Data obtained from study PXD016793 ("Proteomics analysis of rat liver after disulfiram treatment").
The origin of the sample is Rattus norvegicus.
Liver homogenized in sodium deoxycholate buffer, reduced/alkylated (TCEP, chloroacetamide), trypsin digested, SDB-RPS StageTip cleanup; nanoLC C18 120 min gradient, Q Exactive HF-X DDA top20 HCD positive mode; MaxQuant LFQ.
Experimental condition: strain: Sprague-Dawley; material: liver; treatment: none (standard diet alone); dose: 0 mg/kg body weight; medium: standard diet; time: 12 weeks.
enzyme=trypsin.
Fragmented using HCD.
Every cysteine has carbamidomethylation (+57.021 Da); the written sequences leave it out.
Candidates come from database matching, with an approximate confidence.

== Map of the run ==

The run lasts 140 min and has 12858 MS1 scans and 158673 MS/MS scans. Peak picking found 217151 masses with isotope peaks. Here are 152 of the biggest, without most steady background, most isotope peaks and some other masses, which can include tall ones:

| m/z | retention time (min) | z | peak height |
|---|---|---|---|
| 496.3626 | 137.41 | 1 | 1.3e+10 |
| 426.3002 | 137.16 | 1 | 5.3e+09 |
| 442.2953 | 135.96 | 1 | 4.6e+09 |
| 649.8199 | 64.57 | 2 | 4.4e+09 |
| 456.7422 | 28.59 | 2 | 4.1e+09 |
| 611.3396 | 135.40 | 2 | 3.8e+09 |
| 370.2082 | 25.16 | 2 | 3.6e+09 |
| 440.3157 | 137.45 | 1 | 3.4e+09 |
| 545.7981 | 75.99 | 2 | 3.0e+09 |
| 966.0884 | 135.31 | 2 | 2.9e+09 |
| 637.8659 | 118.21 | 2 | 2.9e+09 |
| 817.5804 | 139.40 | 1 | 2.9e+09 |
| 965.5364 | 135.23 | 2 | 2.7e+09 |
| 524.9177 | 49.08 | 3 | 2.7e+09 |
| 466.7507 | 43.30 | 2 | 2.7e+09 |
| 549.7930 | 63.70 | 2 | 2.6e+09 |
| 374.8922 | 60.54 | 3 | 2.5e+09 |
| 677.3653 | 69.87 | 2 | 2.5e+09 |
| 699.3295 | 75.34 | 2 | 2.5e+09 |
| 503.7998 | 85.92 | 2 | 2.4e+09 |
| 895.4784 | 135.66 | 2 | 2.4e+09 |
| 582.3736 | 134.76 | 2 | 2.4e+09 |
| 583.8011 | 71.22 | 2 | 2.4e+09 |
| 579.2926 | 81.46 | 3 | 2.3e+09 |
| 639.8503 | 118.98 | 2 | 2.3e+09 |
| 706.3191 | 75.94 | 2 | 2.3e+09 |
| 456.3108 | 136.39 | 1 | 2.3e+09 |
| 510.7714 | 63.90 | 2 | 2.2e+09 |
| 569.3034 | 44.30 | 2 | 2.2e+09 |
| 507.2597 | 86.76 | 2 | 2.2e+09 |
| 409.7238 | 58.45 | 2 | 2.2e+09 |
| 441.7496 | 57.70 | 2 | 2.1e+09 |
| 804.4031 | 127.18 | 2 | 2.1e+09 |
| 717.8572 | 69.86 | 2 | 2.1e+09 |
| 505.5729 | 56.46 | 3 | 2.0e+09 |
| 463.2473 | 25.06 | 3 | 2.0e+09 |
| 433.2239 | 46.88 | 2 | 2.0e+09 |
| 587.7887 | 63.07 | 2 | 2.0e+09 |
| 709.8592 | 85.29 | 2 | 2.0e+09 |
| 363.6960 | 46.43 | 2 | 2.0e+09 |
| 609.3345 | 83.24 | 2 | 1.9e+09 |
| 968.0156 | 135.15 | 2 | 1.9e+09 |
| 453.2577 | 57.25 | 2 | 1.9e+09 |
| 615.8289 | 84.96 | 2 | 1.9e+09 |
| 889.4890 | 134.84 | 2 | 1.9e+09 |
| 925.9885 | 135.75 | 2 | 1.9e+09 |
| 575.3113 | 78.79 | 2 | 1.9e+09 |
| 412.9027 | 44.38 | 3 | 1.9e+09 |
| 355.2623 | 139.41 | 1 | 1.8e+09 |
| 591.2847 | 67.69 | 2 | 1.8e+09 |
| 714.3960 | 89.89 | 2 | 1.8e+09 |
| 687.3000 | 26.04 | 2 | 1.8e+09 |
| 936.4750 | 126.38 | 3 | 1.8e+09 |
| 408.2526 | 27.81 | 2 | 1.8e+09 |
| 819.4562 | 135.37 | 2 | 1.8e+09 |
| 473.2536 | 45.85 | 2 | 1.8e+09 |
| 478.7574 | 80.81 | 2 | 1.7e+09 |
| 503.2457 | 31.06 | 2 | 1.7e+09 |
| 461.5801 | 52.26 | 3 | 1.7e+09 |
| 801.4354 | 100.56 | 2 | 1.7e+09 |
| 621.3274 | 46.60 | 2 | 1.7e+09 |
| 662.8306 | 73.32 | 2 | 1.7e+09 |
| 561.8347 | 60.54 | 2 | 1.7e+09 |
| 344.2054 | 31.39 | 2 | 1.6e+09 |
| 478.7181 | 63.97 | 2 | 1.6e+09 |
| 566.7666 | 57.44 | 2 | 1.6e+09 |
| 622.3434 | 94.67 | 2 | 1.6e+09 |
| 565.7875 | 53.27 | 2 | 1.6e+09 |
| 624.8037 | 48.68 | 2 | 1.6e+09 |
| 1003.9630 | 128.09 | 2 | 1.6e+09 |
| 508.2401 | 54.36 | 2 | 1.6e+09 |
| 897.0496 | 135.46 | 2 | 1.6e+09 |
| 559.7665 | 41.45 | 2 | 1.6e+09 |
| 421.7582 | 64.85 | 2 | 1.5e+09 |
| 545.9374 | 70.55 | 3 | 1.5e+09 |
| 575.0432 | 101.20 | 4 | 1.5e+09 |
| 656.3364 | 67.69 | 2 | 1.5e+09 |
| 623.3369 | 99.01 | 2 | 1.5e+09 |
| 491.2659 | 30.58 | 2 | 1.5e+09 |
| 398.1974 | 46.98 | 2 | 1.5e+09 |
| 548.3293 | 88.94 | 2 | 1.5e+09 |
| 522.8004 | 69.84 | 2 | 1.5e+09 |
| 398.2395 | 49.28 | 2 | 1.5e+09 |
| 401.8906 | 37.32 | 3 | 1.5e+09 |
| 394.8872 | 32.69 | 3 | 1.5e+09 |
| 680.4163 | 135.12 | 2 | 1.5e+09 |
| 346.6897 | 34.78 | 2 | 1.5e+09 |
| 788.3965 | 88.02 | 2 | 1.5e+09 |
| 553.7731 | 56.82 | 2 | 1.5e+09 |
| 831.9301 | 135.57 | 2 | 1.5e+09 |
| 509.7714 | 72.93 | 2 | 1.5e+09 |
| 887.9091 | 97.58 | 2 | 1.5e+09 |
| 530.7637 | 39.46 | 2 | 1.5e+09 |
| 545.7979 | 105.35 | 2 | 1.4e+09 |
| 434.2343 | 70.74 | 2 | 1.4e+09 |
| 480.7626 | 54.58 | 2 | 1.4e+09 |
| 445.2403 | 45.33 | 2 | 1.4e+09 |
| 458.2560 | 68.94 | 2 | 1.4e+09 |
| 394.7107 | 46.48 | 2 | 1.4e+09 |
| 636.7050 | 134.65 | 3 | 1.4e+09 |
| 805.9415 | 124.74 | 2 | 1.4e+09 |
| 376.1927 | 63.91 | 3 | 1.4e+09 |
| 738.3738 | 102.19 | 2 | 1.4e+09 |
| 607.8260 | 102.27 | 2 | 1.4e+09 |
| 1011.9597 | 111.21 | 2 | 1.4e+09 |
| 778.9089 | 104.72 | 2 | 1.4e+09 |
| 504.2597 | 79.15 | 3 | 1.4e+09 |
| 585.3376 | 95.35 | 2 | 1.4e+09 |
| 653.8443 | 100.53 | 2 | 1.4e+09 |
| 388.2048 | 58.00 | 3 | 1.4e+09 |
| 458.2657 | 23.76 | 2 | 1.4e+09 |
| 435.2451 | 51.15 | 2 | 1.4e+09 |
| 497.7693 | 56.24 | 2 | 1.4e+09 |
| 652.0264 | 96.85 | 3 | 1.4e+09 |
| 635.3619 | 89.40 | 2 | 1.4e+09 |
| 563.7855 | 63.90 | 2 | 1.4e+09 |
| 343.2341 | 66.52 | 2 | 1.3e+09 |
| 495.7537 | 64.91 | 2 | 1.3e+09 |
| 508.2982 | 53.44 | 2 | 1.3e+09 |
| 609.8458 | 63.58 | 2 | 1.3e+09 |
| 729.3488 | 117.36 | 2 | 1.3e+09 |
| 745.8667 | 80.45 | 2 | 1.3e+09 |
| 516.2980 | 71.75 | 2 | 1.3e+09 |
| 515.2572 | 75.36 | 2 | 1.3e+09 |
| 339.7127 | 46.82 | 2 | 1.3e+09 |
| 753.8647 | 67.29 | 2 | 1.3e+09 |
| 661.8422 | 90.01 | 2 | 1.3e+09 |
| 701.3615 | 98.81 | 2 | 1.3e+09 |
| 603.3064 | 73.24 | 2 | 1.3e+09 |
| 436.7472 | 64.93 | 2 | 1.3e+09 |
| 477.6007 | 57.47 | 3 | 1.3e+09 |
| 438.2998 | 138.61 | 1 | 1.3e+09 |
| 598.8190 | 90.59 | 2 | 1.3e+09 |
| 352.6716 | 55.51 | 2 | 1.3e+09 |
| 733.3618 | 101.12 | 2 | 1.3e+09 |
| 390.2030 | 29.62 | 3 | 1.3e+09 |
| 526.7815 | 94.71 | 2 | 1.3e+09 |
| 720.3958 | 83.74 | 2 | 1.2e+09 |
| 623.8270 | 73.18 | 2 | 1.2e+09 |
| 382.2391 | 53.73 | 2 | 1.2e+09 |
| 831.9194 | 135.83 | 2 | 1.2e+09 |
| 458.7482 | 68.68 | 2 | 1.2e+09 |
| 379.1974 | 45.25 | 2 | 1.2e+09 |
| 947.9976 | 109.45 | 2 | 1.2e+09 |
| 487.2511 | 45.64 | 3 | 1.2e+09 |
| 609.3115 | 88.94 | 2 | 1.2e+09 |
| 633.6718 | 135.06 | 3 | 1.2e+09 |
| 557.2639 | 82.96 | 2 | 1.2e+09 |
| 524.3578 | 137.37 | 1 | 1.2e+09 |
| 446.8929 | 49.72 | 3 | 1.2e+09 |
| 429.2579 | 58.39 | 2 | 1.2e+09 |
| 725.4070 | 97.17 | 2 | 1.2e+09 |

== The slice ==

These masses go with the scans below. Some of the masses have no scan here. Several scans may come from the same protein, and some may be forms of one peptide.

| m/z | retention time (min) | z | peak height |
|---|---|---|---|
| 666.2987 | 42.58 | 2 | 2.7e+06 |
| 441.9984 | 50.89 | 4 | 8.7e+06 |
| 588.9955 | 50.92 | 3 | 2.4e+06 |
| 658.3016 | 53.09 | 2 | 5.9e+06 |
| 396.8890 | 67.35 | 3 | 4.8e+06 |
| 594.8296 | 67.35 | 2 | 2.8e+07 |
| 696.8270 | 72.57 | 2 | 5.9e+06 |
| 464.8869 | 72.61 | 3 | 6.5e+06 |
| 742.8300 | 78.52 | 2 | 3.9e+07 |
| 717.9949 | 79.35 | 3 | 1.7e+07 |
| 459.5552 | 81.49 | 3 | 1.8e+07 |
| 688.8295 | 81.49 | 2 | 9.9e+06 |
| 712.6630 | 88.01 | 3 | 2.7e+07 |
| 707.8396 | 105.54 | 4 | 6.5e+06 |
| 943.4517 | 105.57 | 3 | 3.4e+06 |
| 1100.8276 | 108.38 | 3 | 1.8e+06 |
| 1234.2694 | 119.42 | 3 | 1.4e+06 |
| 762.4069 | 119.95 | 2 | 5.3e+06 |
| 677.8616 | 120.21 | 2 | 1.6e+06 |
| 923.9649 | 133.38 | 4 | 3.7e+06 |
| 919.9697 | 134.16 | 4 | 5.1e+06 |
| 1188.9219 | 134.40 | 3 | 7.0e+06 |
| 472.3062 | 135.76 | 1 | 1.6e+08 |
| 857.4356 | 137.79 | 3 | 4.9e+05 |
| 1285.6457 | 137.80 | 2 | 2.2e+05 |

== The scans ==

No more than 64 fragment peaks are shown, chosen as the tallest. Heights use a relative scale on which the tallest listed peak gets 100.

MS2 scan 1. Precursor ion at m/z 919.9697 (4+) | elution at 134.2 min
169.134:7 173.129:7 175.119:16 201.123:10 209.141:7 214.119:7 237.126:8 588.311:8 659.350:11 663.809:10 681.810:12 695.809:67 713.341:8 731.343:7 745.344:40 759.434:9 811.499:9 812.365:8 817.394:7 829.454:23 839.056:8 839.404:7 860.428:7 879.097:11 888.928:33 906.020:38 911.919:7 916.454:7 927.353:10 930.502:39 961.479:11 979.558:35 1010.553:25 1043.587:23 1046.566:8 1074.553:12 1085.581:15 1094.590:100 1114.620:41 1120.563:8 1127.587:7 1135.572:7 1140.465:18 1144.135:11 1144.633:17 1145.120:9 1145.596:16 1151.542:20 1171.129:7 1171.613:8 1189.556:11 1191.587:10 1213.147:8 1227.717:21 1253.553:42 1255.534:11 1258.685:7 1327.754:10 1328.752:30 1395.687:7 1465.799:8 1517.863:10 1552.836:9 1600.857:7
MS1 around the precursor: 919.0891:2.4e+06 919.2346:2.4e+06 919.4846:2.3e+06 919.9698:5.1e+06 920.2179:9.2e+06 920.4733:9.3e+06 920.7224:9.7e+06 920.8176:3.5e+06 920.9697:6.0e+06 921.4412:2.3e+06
Candidate: KMM(ox)DEFEVNIHVPAPELQSHTIAITGLAANLDR (50%); alternatively KM(ox)MDEFEVNIHVPAPELQSHTIAITGLAANLDR (50%)
The fragments leave the site open.
Annotated peaks (best match): {"y1": 175.119, "int. VN": 214.119, "y5": 588.311, "y6": 659.350, "b11 2+": 695.809, "b12 2+": 745.344, "b21 3+": 817.394, "y8": 829.454, "b24 3+": 916.454, "b7": 927.353, "y9": 930.502, "y19 2+": 1010.553, "y10": 1043.587, "y21-H2O 2+": 1085.581, "y21 2+": 1094.590, "y11": 1114.620, "b9": 1140.465, "y22 2+": 1144.135, "y22 2+ isotope": 1144.633, "b10-CH4SO": 1189.556, "y12": 1227.717, "b10": 1253.553, "y13": 1328.752, "y14": 1465.799, "y15": 1552.836}

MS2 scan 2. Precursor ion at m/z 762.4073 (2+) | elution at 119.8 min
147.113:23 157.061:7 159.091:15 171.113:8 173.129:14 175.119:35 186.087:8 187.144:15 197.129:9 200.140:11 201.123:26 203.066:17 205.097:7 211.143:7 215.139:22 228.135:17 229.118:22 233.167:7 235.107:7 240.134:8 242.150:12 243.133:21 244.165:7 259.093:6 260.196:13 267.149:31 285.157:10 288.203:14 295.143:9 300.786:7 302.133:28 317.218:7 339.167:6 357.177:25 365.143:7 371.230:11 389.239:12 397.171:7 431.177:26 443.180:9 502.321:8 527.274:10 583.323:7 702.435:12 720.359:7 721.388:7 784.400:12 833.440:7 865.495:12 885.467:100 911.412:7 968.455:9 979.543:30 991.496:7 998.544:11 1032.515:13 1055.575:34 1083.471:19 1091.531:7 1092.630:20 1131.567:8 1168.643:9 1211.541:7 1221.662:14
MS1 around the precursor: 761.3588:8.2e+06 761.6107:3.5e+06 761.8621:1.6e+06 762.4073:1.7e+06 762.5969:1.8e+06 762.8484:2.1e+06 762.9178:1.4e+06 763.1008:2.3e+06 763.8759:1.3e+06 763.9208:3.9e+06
Candidate: unidentified

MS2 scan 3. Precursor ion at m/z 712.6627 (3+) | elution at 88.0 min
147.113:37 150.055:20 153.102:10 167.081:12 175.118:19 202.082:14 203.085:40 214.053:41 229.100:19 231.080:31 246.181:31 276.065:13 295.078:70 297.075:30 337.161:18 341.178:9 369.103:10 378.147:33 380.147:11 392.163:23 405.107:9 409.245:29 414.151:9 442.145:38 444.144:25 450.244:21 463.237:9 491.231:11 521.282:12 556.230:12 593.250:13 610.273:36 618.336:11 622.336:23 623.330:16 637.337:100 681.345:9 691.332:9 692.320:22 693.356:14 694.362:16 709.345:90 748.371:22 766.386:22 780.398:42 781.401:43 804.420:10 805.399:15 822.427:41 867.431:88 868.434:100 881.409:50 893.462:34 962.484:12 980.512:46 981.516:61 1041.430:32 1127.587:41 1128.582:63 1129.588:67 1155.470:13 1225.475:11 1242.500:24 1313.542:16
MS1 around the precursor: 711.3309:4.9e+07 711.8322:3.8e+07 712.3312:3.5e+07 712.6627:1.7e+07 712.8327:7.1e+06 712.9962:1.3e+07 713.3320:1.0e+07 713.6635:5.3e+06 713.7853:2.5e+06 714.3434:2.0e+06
Candidate: QAHLCVLASNCDEPMYVK picked at isotope +1 (90%)
Annotated peaks: {"y1": 147.113, "int. SN": 202.082, "int. PM": 229.100, "y2": 246.181, "int. CD": 276.065, "b3": 337.161, "int. PMY": 392.163, "int. CDE": 405.107, "y3": 409.245, "b4": 450.244, "int. PMYV": 491.231, "b5-NH3": 593.250, "b5": 610.273, "y5": 637.337, "a6": 681.345, "b6-H2O": 691.332, "b6-NH3": 692.320, "b6": 709.345, "y6-H2O": 748.371, "y6": 766.386, "b7-H2O": 804.420, "b7-NH3": 805.399, "b7": 822.427, "y7": 881.409, "b8": 893.462, "b9-H2O": 962.484, "b9": 980.512, "b9 isotope": 981.516, "y8": 1041.430, "y9": 1155.470, "y10-NH3": 1225.475, "y10": 1242.500, "y11": 1313.542}
Likely co-fragmented peptide: M(ox)M(ox)FLSSATAFQR/2 at m/z 711.33, with y1 175.118, b2 295.078, b3 442.145, y4 521.282, y7 780.398, y8 867.431, y10 1127.587

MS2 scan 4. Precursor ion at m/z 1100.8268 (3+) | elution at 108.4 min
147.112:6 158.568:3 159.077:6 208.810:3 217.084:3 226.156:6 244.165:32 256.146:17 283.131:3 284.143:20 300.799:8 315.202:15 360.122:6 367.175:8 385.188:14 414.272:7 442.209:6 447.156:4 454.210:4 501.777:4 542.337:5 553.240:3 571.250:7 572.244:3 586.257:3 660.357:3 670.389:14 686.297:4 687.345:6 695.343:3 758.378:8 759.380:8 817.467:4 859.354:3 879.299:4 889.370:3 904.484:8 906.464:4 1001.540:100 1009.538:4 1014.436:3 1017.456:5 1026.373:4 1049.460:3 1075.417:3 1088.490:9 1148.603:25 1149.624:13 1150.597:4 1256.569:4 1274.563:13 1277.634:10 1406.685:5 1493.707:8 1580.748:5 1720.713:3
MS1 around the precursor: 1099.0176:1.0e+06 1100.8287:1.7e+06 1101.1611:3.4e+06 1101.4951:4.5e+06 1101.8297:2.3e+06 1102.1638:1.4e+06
Candidate: DAPWTSNSSEKAPDM(ox)SSSEEFPSFGAQVAPK (99%)
Annotated peaks: {"y1": 147.112, "a2": 159.077, "y2-H2O": 226.156, "y2": 244.165, "y3": 315.202, "int. PDM(ox)": 360.122, "int. PWT-H2O": 367.175, "int. PWT": 385.188, "y4": 414.272, "int. PDM(ox)S": 447.156, "y5": 542.337, "b5-H2O": 553.240, "b5": 571.250, "int. PWTSN": 586.257, "y7": 670.389, "y13-NH3 2+": 695.343, "y8": 817.467, "b8": 859.354, "y9": 904.484, "y10": 1001.540, "y20 2+": 1049.460, "b10": 1075.417, "y11": 1148.603, "b12-H2O": 1256.569, "b12": 1274.563, "y12": 1277.634, "y13": 1406.685, "y14": 1493.707, "y15": 1580.748, "b16": 1720.713}

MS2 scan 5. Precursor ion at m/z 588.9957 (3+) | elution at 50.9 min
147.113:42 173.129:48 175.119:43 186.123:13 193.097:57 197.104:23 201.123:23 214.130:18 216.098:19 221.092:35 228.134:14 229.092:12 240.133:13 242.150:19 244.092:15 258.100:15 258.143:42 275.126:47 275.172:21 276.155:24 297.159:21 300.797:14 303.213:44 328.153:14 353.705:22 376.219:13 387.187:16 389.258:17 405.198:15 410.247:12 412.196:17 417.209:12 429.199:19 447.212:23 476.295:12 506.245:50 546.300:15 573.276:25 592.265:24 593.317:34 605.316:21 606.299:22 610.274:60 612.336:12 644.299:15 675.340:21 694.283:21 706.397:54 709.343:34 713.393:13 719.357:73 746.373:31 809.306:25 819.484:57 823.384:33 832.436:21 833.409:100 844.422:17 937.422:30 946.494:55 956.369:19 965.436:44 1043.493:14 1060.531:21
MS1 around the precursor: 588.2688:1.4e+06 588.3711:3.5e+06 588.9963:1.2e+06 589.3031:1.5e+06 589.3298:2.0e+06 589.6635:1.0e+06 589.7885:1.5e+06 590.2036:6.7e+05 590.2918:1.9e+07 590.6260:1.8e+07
Candidate: ARHEVLLISAEQDKR (99%)
Annotated peaks: {"y1": 175.119, "b5 2+": 297.159, "y2": 303.213, "b6 2+": 353.705, "b7 2+": 410.247, "y7 2+": 417.209, "y4": 546.300, "b5": 593.317, "y5": 675.340, "b6": 706.397, "y6": 746.373, "b7": 819.484, "y7": 833.409, "y8": 946.494}

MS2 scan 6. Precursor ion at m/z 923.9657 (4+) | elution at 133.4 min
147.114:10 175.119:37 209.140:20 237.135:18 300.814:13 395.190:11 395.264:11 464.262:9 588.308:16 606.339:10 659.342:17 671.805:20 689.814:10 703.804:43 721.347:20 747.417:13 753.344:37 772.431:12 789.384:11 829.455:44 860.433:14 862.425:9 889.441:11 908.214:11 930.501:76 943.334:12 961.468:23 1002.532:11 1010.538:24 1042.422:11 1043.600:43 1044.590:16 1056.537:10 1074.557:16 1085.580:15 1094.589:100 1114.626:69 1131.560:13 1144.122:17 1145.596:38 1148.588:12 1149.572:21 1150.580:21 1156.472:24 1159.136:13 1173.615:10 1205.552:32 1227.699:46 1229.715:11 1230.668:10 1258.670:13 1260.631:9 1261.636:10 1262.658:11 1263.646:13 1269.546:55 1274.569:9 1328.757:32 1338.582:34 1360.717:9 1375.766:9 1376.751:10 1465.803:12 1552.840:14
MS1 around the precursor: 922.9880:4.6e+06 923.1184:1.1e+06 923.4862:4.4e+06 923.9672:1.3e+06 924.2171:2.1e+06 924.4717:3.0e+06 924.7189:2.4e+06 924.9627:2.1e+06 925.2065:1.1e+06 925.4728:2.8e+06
Candidate: KM(ox)M(ox)DEFEVNIHVPAPELQSHTIAITGLAANLDR (99%)
Annotated peaks: {"y1": 175.119, "int. HV-CO": 209.140, "int. HV": 237.135, "int. PAPE": 395.190, "int. VNIH": 464.262, "y5": 588.308, "y6": 659.342, "b11 2+": 703.804, "b12 2+": 753.344, "y7": 772.431, "y8": 829.455, "y9": 930.501, "y19 2+": 1010.538, "b8": 1042.422, "y10": 1043.600, "y21-H2O 2+": 1085.580, "y21 2+": 1094.589, "y11": 1114.626, "y22 2+": 1144.122, "b9": 1156.472, "b10-CH4SO": 1205.552, "y12": 1227.699, "b10": 1269.546, "y13": 1328.757, "y26 2+": 1375.766, "y14": 1465.803, "y15": 1552.840}

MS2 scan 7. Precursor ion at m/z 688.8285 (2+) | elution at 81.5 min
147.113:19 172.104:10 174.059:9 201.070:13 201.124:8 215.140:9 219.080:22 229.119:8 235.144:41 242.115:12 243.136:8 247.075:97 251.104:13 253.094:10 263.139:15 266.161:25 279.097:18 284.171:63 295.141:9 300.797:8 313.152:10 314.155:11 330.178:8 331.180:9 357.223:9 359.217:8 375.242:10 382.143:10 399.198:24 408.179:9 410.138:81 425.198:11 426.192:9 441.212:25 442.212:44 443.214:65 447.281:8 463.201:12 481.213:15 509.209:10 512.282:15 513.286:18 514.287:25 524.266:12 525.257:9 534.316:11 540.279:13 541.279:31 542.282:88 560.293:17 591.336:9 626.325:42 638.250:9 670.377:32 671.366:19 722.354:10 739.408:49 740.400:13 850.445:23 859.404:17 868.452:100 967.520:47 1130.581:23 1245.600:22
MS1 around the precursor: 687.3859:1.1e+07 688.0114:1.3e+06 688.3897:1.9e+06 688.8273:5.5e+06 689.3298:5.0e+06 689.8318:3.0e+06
Candidate: MDYVEINIDHK (99%)
Annotated peaks: {"y1": 147.113, "int. VE-CO": 201.124, "a2": 219.080, "int. VE": 229.119, "int. YV-CO": 235.144, "b2": 247.075, "int. DY-CO": 251.104, "int. DH": 253.094, "int. YV": 263.139, "y2-H2O": 266.161, "int. DY": 279.097, "y2": 284.171, "a3": 382.143, "y3": 399.198, "b3": 410.138, "a4": 481.213, "b4": 509.209, "y4": 512.282, "y5": 626.325, "b5": 638.250, "y6": 739.408, "y7-H2O": 850.445, "y7": 868.452, "y8": 967.520, "y9": 1130.581, "y10": 1245.600}

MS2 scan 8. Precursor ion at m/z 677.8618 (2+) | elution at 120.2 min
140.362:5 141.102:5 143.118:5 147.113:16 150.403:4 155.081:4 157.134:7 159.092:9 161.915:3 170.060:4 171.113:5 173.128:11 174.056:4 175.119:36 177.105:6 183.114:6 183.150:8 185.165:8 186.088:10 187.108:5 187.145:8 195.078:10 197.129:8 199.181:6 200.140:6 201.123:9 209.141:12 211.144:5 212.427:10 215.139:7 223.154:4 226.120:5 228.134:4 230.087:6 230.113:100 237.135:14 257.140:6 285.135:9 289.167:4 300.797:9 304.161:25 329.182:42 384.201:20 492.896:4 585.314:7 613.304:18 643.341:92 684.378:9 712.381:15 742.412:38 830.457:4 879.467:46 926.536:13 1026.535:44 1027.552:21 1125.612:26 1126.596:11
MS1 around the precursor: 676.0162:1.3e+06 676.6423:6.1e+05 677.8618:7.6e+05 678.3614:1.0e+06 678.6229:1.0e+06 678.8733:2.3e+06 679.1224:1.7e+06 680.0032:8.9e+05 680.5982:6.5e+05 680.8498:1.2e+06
Candidate: TQVFHVPLEER (99%)
Annotated peaks: {"y1": 175.119, "int. PL-CO": 183.150, "int. VP": 197.129, "int. QV-CO": 200.140, "int. HV-CO": 209.141, "int. PL": 211.144, "int. QV": 228.134, "b2": 230.113, "int. HV": 237.135, "int. FH-CO": 257.140, "int. FH": 285.135, "y2": 304.161, "b3": 329.182, "int. VFH": 384.201, "a5": 585.314, "b5": 613.304, "y5": 643.341, "a6": 684.378, "b6": 712.381, "y6": 742.412, "y7": 879.467, "y8": 1026.535, "y9": 1125.612}

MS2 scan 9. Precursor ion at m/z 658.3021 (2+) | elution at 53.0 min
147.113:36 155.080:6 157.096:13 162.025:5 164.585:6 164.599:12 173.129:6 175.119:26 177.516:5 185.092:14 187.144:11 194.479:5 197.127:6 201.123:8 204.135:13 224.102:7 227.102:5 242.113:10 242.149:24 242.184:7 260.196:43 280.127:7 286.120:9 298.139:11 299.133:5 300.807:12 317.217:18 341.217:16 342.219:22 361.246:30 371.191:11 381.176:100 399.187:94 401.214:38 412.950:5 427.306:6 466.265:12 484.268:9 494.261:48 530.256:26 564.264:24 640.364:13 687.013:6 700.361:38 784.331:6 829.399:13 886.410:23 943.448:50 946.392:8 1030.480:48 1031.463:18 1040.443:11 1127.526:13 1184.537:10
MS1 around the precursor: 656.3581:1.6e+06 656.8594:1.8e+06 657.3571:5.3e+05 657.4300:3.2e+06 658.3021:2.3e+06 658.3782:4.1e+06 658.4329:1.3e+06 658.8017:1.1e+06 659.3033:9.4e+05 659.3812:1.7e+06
Candidate: MGPSGGEGIEPER (99%)
Annotated peaks: {"y1": 175.119, "int. GPS-H2O": 224.102, "int. GPS": 242.113, "b3": 286.120, "int. GPSG": 299.133, "y3": 401.214, "y4": 530.256, "y11 2+": 564.264, "y6": 700.361, "y7": 829.399, "y8": 886.410, "y9": 943.448, "y10": 1030.480, "y11": 1127.526, "y12": 1184.537}

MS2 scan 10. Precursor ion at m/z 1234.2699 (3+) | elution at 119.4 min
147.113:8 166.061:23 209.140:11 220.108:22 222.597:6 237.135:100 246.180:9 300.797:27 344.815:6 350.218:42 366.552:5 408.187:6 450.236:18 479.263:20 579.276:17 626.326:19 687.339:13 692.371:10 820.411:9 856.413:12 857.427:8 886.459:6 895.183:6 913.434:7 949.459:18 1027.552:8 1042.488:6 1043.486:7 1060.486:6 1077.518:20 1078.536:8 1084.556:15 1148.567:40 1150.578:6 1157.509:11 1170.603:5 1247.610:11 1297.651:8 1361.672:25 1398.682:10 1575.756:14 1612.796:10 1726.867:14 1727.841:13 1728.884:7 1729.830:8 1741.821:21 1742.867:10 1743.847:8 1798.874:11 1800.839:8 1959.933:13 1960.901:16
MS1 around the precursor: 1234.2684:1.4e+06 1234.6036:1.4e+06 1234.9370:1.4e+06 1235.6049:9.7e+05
Candidate: VHIEFTEGEDKITLEGPTEDVNVAQEQIEGM(ox)VK (99%)
Annotated peaks: {"y1": 147.113, "a2": 209.140, "b2": 237.135, "y2": 246.180, "b3": 350.218, "y4": 450.236, "b4": 479.263, "y5": 579.276, "b5": 626.326, "y6": 692.371, "y7": 820.411, "b7": 856.413, "b8": 913.434, "y8": 949.459, "b9": 1042.488, "b9 isotope": 1043.486, "y9-NH3": 1060.486, "y9": 1077.518, "y10-CH4SO": 1084.556, "y10": 1148.567, "b10": 1157.509, "y11": 1247.610, "y12": 1361.672, "b12": 1398.682, "y14": 1575.756, "b14": 1612.796, "b16": 1798.874, "y18": 1959.933}

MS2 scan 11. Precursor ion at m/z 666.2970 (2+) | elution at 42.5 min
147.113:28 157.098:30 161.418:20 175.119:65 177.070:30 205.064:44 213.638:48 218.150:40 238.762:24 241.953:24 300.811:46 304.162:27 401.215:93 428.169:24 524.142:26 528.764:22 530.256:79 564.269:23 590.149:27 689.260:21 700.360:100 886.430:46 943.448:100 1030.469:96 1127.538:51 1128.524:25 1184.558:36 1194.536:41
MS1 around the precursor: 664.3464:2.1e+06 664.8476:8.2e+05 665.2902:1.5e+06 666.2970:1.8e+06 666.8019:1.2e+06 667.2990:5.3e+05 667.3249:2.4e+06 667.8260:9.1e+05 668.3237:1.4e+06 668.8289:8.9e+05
Against scan 9, the neutral mass is about 15.99 Da heavier. Recurring here: that scan's y4, y6, y8, y9, y10, y11, y11 2+ and y12.
Candidate: M(ox)GPSGGEGIEPER (99%)
Annotated peaks: {"y1": 175.119, "a2": 177.070, "b2": 205.064, "y2": 304.162, "y3": 401.215, "y4": 530.256, "y11 2+": 564.269, "b8": 689.260, "y6": 700.360, "y8": 886.430, "y9": 943.448, "y10": 1030.469, "y11": 1127.538, "y12": 1184.558}

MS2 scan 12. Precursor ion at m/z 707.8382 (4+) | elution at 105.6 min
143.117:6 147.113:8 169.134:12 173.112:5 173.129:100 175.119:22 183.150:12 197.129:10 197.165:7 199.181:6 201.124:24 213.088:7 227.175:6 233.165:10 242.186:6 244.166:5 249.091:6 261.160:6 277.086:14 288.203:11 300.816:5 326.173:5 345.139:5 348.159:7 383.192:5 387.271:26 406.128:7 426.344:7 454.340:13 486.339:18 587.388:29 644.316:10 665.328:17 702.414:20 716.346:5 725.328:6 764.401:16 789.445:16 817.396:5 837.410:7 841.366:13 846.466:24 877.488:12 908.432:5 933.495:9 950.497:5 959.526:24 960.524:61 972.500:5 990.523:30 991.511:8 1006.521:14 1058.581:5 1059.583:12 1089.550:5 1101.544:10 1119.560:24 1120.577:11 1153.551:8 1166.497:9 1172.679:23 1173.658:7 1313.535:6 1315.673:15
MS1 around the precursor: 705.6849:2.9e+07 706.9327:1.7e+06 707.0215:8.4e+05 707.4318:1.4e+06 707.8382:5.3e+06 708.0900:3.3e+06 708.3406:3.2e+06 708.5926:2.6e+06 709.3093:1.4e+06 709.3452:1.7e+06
Candidate: SIM(ox)EECGGVHIHFPVEGSGSDTVVIR (99%)
Annotated peaks: {"int. PV-CO": 169.134, "a2": 173.129, "y1": 175.119, "int. PV": 197.129, "b2": 201.124, "int. M(ox)E-CO": 249.091, "int. M(ox)E": 277.086, "y2": 288.203, "int. PVE": 326.173, "b3": 348.159, "int. PVEG": 383.192, "y3": 387.271, "int. M(ox)EE": 406.128, "y4": 486.339, "y5": 587.388, "y6": 702.414, "y7": 789.445, "y8": 846.466, "y9": 933.495, "y10": 990.523, "y11-H2O": 1101.544, "y11": 1119.560, "y13": 1315.673}

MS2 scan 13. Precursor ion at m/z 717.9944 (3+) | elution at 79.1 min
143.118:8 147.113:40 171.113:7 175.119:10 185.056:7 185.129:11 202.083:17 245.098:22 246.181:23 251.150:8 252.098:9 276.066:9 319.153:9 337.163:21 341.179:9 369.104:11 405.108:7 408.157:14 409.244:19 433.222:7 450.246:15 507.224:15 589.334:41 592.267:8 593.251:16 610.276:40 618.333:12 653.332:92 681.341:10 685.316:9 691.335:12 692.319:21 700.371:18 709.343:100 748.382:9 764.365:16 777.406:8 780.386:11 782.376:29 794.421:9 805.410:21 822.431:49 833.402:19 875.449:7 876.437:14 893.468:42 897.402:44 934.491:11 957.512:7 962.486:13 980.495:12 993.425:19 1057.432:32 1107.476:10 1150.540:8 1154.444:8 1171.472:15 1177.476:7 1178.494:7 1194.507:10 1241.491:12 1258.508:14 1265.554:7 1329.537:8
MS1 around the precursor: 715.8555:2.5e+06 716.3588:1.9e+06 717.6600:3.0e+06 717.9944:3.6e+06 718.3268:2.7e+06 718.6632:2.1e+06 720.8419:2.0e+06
Candidate: QAHLCVLASNCDEPM(ox)YVK picked at isotope +1 (90%)
Annotated peaks: {"y1": 147.113, "int. LA": 185.129, "int. SN": 202.083, "int. PM(ox)": 245.098, "y2": 246.181, "int. HL": 251.150, "int. CD": 276.066, "b3-H2O": 319.153, "b3": 337.163, "int. CDE": 405.108, "int. PM(ox)Y": 408.157, "y3": 409.244, "b4-NH3": 433.222, "b4": 450.246, "int. PM(ox)YV": 507.224, "y5-CH4SO": 589.334, "b5-H2O": 592.267, "b5-NH3": 593.251, "b5": 610.276, "y5": 653.332, "b6-H2O": 691.335, "b6-NH3": 692.319, "b6": 709.343, "y6-H2O": 764.365, "y6": 782.376, "b7-NH3": 805.410, "b7": 822.431, "y7-CH4SO": 833.402, "b8-H2O": 875.449, "b8-NH3": 876.437, "b8": 893.468, "y7": 897.402, "b9-H2O": 962.486, "b9": 980.495, "y8": 1057.432, "y9-CH4SO": 1107.476, "y9-NH3": 1154.444, "y9": 1171.472, "y10-CH4SO": 1194.507, "y10-NH3": 1241.491, "y10": 1258.508, "y11-CH4SO": 1265.554, "y11": 1329.537}

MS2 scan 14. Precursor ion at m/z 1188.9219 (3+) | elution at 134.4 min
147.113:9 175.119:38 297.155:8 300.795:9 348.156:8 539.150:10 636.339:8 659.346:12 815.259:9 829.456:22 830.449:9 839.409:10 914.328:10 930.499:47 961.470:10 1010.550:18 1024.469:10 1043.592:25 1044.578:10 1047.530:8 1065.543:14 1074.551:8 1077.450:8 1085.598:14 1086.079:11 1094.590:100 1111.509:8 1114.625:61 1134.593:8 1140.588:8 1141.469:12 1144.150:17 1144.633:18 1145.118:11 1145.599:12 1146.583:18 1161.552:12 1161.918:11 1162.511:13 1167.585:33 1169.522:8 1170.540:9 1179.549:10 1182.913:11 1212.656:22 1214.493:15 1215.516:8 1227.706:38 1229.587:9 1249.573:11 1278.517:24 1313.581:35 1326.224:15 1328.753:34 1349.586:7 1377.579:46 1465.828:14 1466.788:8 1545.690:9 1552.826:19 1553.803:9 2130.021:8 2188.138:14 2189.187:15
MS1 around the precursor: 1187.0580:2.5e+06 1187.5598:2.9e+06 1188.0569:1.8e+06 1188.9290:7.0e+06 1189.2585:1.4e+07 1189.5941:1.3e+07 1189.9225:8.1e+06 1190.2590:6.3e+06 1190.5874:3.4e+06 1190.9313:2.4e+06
Against scan 6, this peptide measures about 128.09 Da lighter. Recurring here: scan 6's y10, y11, y12, y13, y14, y15, y19 2+ and y21 2+. Moved by the same mass: that scan's b8 to 914.328 (b7 here), b10 to 1141.469 (b9 here).
Candidate: M(ox)M(ox)DEFEVNIHVPAPELQSHTIAITGLAANLDR (99%)
Annotated peaks: {"y1": 175.119, "b4": 539.150, "int. PAPELQ": 636.339, "y6": 659.346, "b6": 815.259, "y8": 829.456, "b7": 914.328, "y9": 930.499, "y19 2+": 1010.550, "y10": 1043.592, "b9-CH4SO": 1077.450, "y21-H2O 2+": 1085.598, "y21-NH3 2+": 1086.079, "y21 2+": 1094.590, "y11": 1114.625, "b9": 1141.469, "parent-CH4SO 3+": 1167.585, "b20 2+": 1169.522, "parent-H2O 3+": 1182.913, "y23 2+": 1212.656, "y12": 1227.706, "b10": 1278.517, "b11-CH4SO": 1313.581, "y25 2+": 1326.224, "y13": 1328.753, "a11": 1349.586, "b11": 1377.579, "y14": 1465.828, "b13": 1545.690, "y15": 1552.826, "y21": 2188.138}

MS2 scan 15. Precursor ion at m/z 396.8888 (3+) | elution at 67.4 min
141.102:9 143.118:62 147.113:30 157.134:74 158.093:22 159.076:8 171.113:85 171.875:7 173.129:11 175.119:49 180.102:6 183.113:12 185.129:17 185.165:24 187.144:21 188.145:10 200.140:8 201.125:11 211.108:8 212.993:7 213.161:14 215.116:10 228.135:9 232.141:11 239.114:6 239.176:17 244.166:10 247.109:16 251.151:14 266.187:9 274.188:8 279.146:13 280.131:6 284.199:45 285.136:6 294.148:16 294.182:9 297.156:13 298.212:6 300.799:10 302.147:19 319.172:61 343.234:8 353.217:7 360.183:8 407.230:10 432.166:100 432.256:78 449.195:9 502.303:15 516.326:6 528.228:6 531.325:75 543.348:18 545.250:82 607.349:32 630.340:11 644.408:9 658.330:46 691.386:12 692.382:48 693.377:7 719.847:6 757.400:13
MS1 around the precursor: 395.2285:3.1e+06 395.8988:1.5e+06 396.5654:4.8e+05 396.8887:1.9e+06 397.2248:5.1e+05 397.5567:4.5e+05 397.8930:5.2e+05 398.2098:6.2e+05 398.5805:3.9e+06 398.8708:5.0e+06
Candidate: RCDIIVISGR (99%)
Annotated peaks: {"y1-NH3": 158.093, "int. IS-CO": 173.129, "y1": 175.119, "int. IS-H2O": 183.113, "int. IV-CO": 185.165, "int. IS": 201.125, "int. IV": 213.161, "y2-NH3": 215.116, "y2": 232.141, "y3-NH3": 302.147, "y3": 319.172, "b3": 432.166, "y4": 432.256, "b4-NH3": 528.228, "y5": 531.325, "b4": 545.250, "a5": 630.340, "y6": 644.408, "b5": 658.330, "b6": 757.400}

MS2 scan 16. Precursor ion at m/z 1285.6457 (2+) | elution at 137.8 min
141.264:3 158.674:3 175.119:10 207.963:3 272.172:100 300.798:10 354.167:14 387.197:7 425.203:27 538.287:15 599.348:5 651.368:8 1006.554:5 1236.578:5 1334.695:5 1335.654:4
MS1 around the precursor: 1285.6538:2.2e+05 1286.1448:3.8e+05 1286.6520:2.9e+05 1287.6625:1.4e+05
Candidate: (pyro)-ELEALIQNLDNVVEDYMLVDPR (75%); alternatively something unlisted (25%)
Annotated peaks: {"y1": 175.119, "y2": 272.172, "b3": 354.167, "y3": 387.197, "b4": 425.203, "b5": 538.287, "y5": 599.348, "b6": 651.368, "b9": 1006.554, "y10": 1236.578, "b12": 1334.695, "y11": 1335.654}

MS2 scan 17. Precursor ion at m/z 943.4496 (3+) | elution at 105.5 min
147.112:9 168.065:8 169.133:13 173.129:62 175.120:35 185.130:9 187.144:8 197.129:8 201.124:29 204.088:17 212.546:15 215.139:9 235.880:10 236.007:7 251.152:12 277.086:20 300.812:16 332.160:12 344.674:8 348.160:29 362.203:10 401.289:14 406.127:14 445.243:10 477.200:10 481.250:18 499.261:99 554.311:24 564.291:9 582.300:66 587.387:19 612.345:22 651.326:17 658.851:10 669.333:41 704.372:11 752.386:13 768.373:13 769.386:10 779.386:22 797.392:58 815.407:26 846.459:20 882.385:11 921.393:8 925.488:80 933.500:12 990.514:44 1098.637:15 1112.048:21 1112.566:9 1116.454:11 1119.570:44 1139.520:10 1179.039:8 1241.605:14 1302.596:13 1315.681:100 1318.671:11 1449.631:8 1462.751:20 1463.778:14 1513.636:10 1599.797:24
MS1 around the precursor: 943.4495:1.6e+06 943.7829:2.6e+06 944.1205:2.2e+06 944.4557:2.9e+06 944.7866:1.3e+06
Same neutral mass as scan 12, in a different charge state and at about the same time. The peaks in common include scan 12's b3, y1, y5, y8, y9, y10, y11 and y13.
Candidate: SIM(ox)EECGGVHIHFPVEGSGSDTVVIR (99%)
Annotated peaks: {"int. PV-CO": 169.133, "a2": 173.129, "y1": 175.120, "int. PV": 197.129, "b2": 201.124, "int. HI": 251.152, "int. M(ox)E": 277.086, "b3": 348.160, "int. M(ox)EE": 406.127, "b4": 477.200, "y5": 587.387, "y8": 846.459, "y17 2+": 925.488, "y9": 933.500, "y10": 990.514, "y21 2+": 1112.048, "b10": 1116.454, "y11": 1119.570, "b12-CH4SO": 1302.596, "y13": 1315.681, "y14": 1462.751, "b13": 1513.636, "y15": 1599.797}

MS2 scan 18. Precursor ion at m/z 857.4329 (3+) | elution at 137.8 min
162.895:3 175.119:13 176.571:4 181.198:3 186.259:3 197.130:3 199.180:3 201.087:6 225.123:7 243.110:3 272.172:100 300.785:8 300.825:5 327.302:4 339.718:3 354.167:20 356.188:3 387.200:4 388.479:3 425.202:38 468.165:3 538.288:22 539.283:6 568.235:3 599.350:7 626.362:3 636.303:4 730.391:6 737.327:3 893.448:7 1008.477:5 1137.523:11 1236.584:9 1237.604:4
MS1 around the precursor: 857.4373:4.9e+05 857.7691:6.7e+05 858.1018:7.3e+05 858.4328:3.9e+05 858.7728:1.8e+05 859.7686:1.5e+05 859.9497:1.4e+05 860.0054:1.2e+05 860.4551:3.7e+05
Candidate: (pyro)-ELEALIQNLDNVVEDYMLVDPR (75%); alternatively something unlisted (25%)
Annotated peaks: {"y1": 175.119, "a2": 197.130, "int. EA": 201.087, "b2": 225.123, "int. QN": 243.110, "y2": 272.172, "b3": 354.167, "y3": 387.200, "b4": 425.202, "b5": 538.288, "y5": 599.350, "y6": 730.391, "y7": 893.448, "y8": 1008.477, "y9": 1137.523, "y10": 1236.584}

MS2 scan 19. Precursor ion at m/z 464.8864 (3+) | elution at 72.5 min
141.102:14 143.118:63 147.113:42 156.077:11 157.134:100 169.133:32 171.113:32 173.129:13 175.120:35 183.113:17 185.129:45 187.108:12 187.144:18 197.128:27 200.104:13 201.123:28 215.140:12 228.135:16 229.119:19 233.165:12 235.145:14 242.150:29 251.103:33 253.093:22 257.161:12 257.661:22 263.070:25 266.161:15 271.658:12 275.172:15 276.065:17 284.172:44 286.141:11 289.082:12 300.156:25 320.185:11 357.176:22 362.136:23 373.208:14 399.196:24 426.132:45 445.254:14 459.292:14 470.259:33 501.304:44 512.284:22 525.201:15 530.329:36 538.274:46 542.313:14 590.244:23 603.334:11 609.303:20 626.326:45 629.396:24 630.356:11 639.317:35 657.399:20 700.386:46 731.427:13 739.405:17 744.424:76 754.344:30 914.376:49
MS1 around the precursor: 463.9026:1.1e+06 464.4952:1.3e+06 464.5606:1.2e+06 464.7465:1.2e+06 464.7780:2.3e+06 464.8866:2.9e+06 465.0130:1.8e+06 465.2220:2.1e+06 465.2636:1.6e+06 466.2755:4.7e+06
Compared with scan 7, this peptide measures about 15.99 Da heavier. The peaks in common include scan 7's y1, y2, y3, y4, y5 and y6. Moved by the same mass: scan 7's b2 to 263.070, b3 to 426.132, b4 to 525.201.
Candidate: M(ox)DYVEINIDHK (99%)
Annotated peaks: {"y1": 147.113, "y3 2+": 200.104, "b2": 263.070, "y2-H2O": 266.161, "y2": 284.172, "b3-CH4SO": 362.136, "y3": 399.196, "b3": 426.132, "y4": 512.284, "b4": 525.201, "b5-CH4SO": 590.244, "y5-NH3": 609.303, "y5": 626.326, "y6": 739.405}
Likely co-fragmented peptide: ALDVAALQK/2 at m/z 464.78, with b2 185.129, y2 275.172, b3 300.156, y4 459.292, b5 470.259, y5 530.329, y6 629.396, y7 744.424

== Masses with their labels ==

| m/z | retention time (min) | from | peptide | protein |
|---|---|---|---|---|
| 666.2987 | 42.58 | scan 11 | M(ox)GPSGGEGIEPER | Lasp1 |
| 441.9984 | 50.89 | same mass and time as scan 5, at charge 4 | ARHEVLLISAEQDKR | Hdlbp |
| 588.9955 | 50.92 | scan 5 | ARHEVLLISAEQDKR | Hdlbp |
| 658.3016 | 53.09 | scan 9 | MGPSGGEGIEPER | Lasp1 |
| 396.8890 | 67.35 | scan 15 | RCDIIVISGR | Hdlbp |
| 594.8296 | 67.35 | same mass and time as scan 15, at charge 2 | RCDIIVISGR | Hdlbp |
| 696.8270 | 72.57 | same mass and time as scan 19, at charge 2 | M(ox)DYVEINIDHK | Hdlbp |
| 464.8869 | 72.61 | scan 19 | M(ox)DYVEINIDHK | Hdlbp |
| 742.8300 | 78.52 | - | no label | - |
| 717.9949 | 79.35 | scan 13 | QAHLCVLASNCDEPM(ox)YVK picked at isotope +1 | Rps12 |
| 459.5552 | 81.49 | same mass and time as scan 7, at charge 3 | MDYVEINIDHK | Hdlbp |
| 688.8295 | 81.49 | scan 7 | MDYVEINIDHK | Hdlbp |
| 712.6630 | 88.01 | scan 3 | QAHLCVLASNCDEPMYVK picked at isotope +1 | Rps12 |
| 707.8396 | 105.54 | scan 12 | SIM(ox)EECGGVHIHFPVEGSGSDTVVIR | Hdlbp |
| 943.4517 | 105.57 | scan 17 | SIM(ox)EECGGVHIHFPVEGSGSDTVVIR | Hdlbp |
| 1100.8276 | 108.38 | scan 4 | DAPWTSNSSEKAPDM(ox)SSSEEFPSFGAQVAPK | a variant or close relative of Hdlbp |
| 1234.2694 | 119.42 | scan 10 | VHIEFTEGEDKITLEGPTEDVNVAQEQIEGM(ox)VK | Hdlbp |
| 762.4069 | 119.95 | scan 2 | no label | - |
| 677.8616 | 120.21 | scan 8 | TQVFHVPLEER | Hdlbp |
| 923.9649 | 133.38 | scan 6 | KM(ox)M(ox)DEFEVNIHVPAPELQSHTIAITGLAANLDR | Hdlbp |
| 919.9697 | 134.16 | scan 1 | KMM(ox)DEFEVNIHVPAPELQSHTIAITGLAANLDR (site uncertain) | Hdlbp |
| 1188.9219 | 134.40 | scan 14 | M(ox)M(ox)DEFEVNIHVPAPELQSHTIAITGLAANLDR | Hdlbp |
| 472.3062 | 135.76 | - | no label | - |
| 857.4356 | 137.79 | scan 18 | (pyro)-ELEALIQNLDNVVEDYMLVDPR (uncertain) | Hdlbp, if the peptide is right |
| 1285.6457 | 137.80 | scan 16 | (pyro)-ELEALIQNLDNVVEDYMLVDPR (uncertain) | Hdlbp, if the peptide is right |

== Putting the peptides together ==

- Scans 1, 4, 5, 6, 7, 8, 10, 12, 14, 15, 17 and 19: 9 peptides of Vigilin (Hdlbp, Q9Z1A6) or of its close relatives. Scans 16 and 18 may belong here too.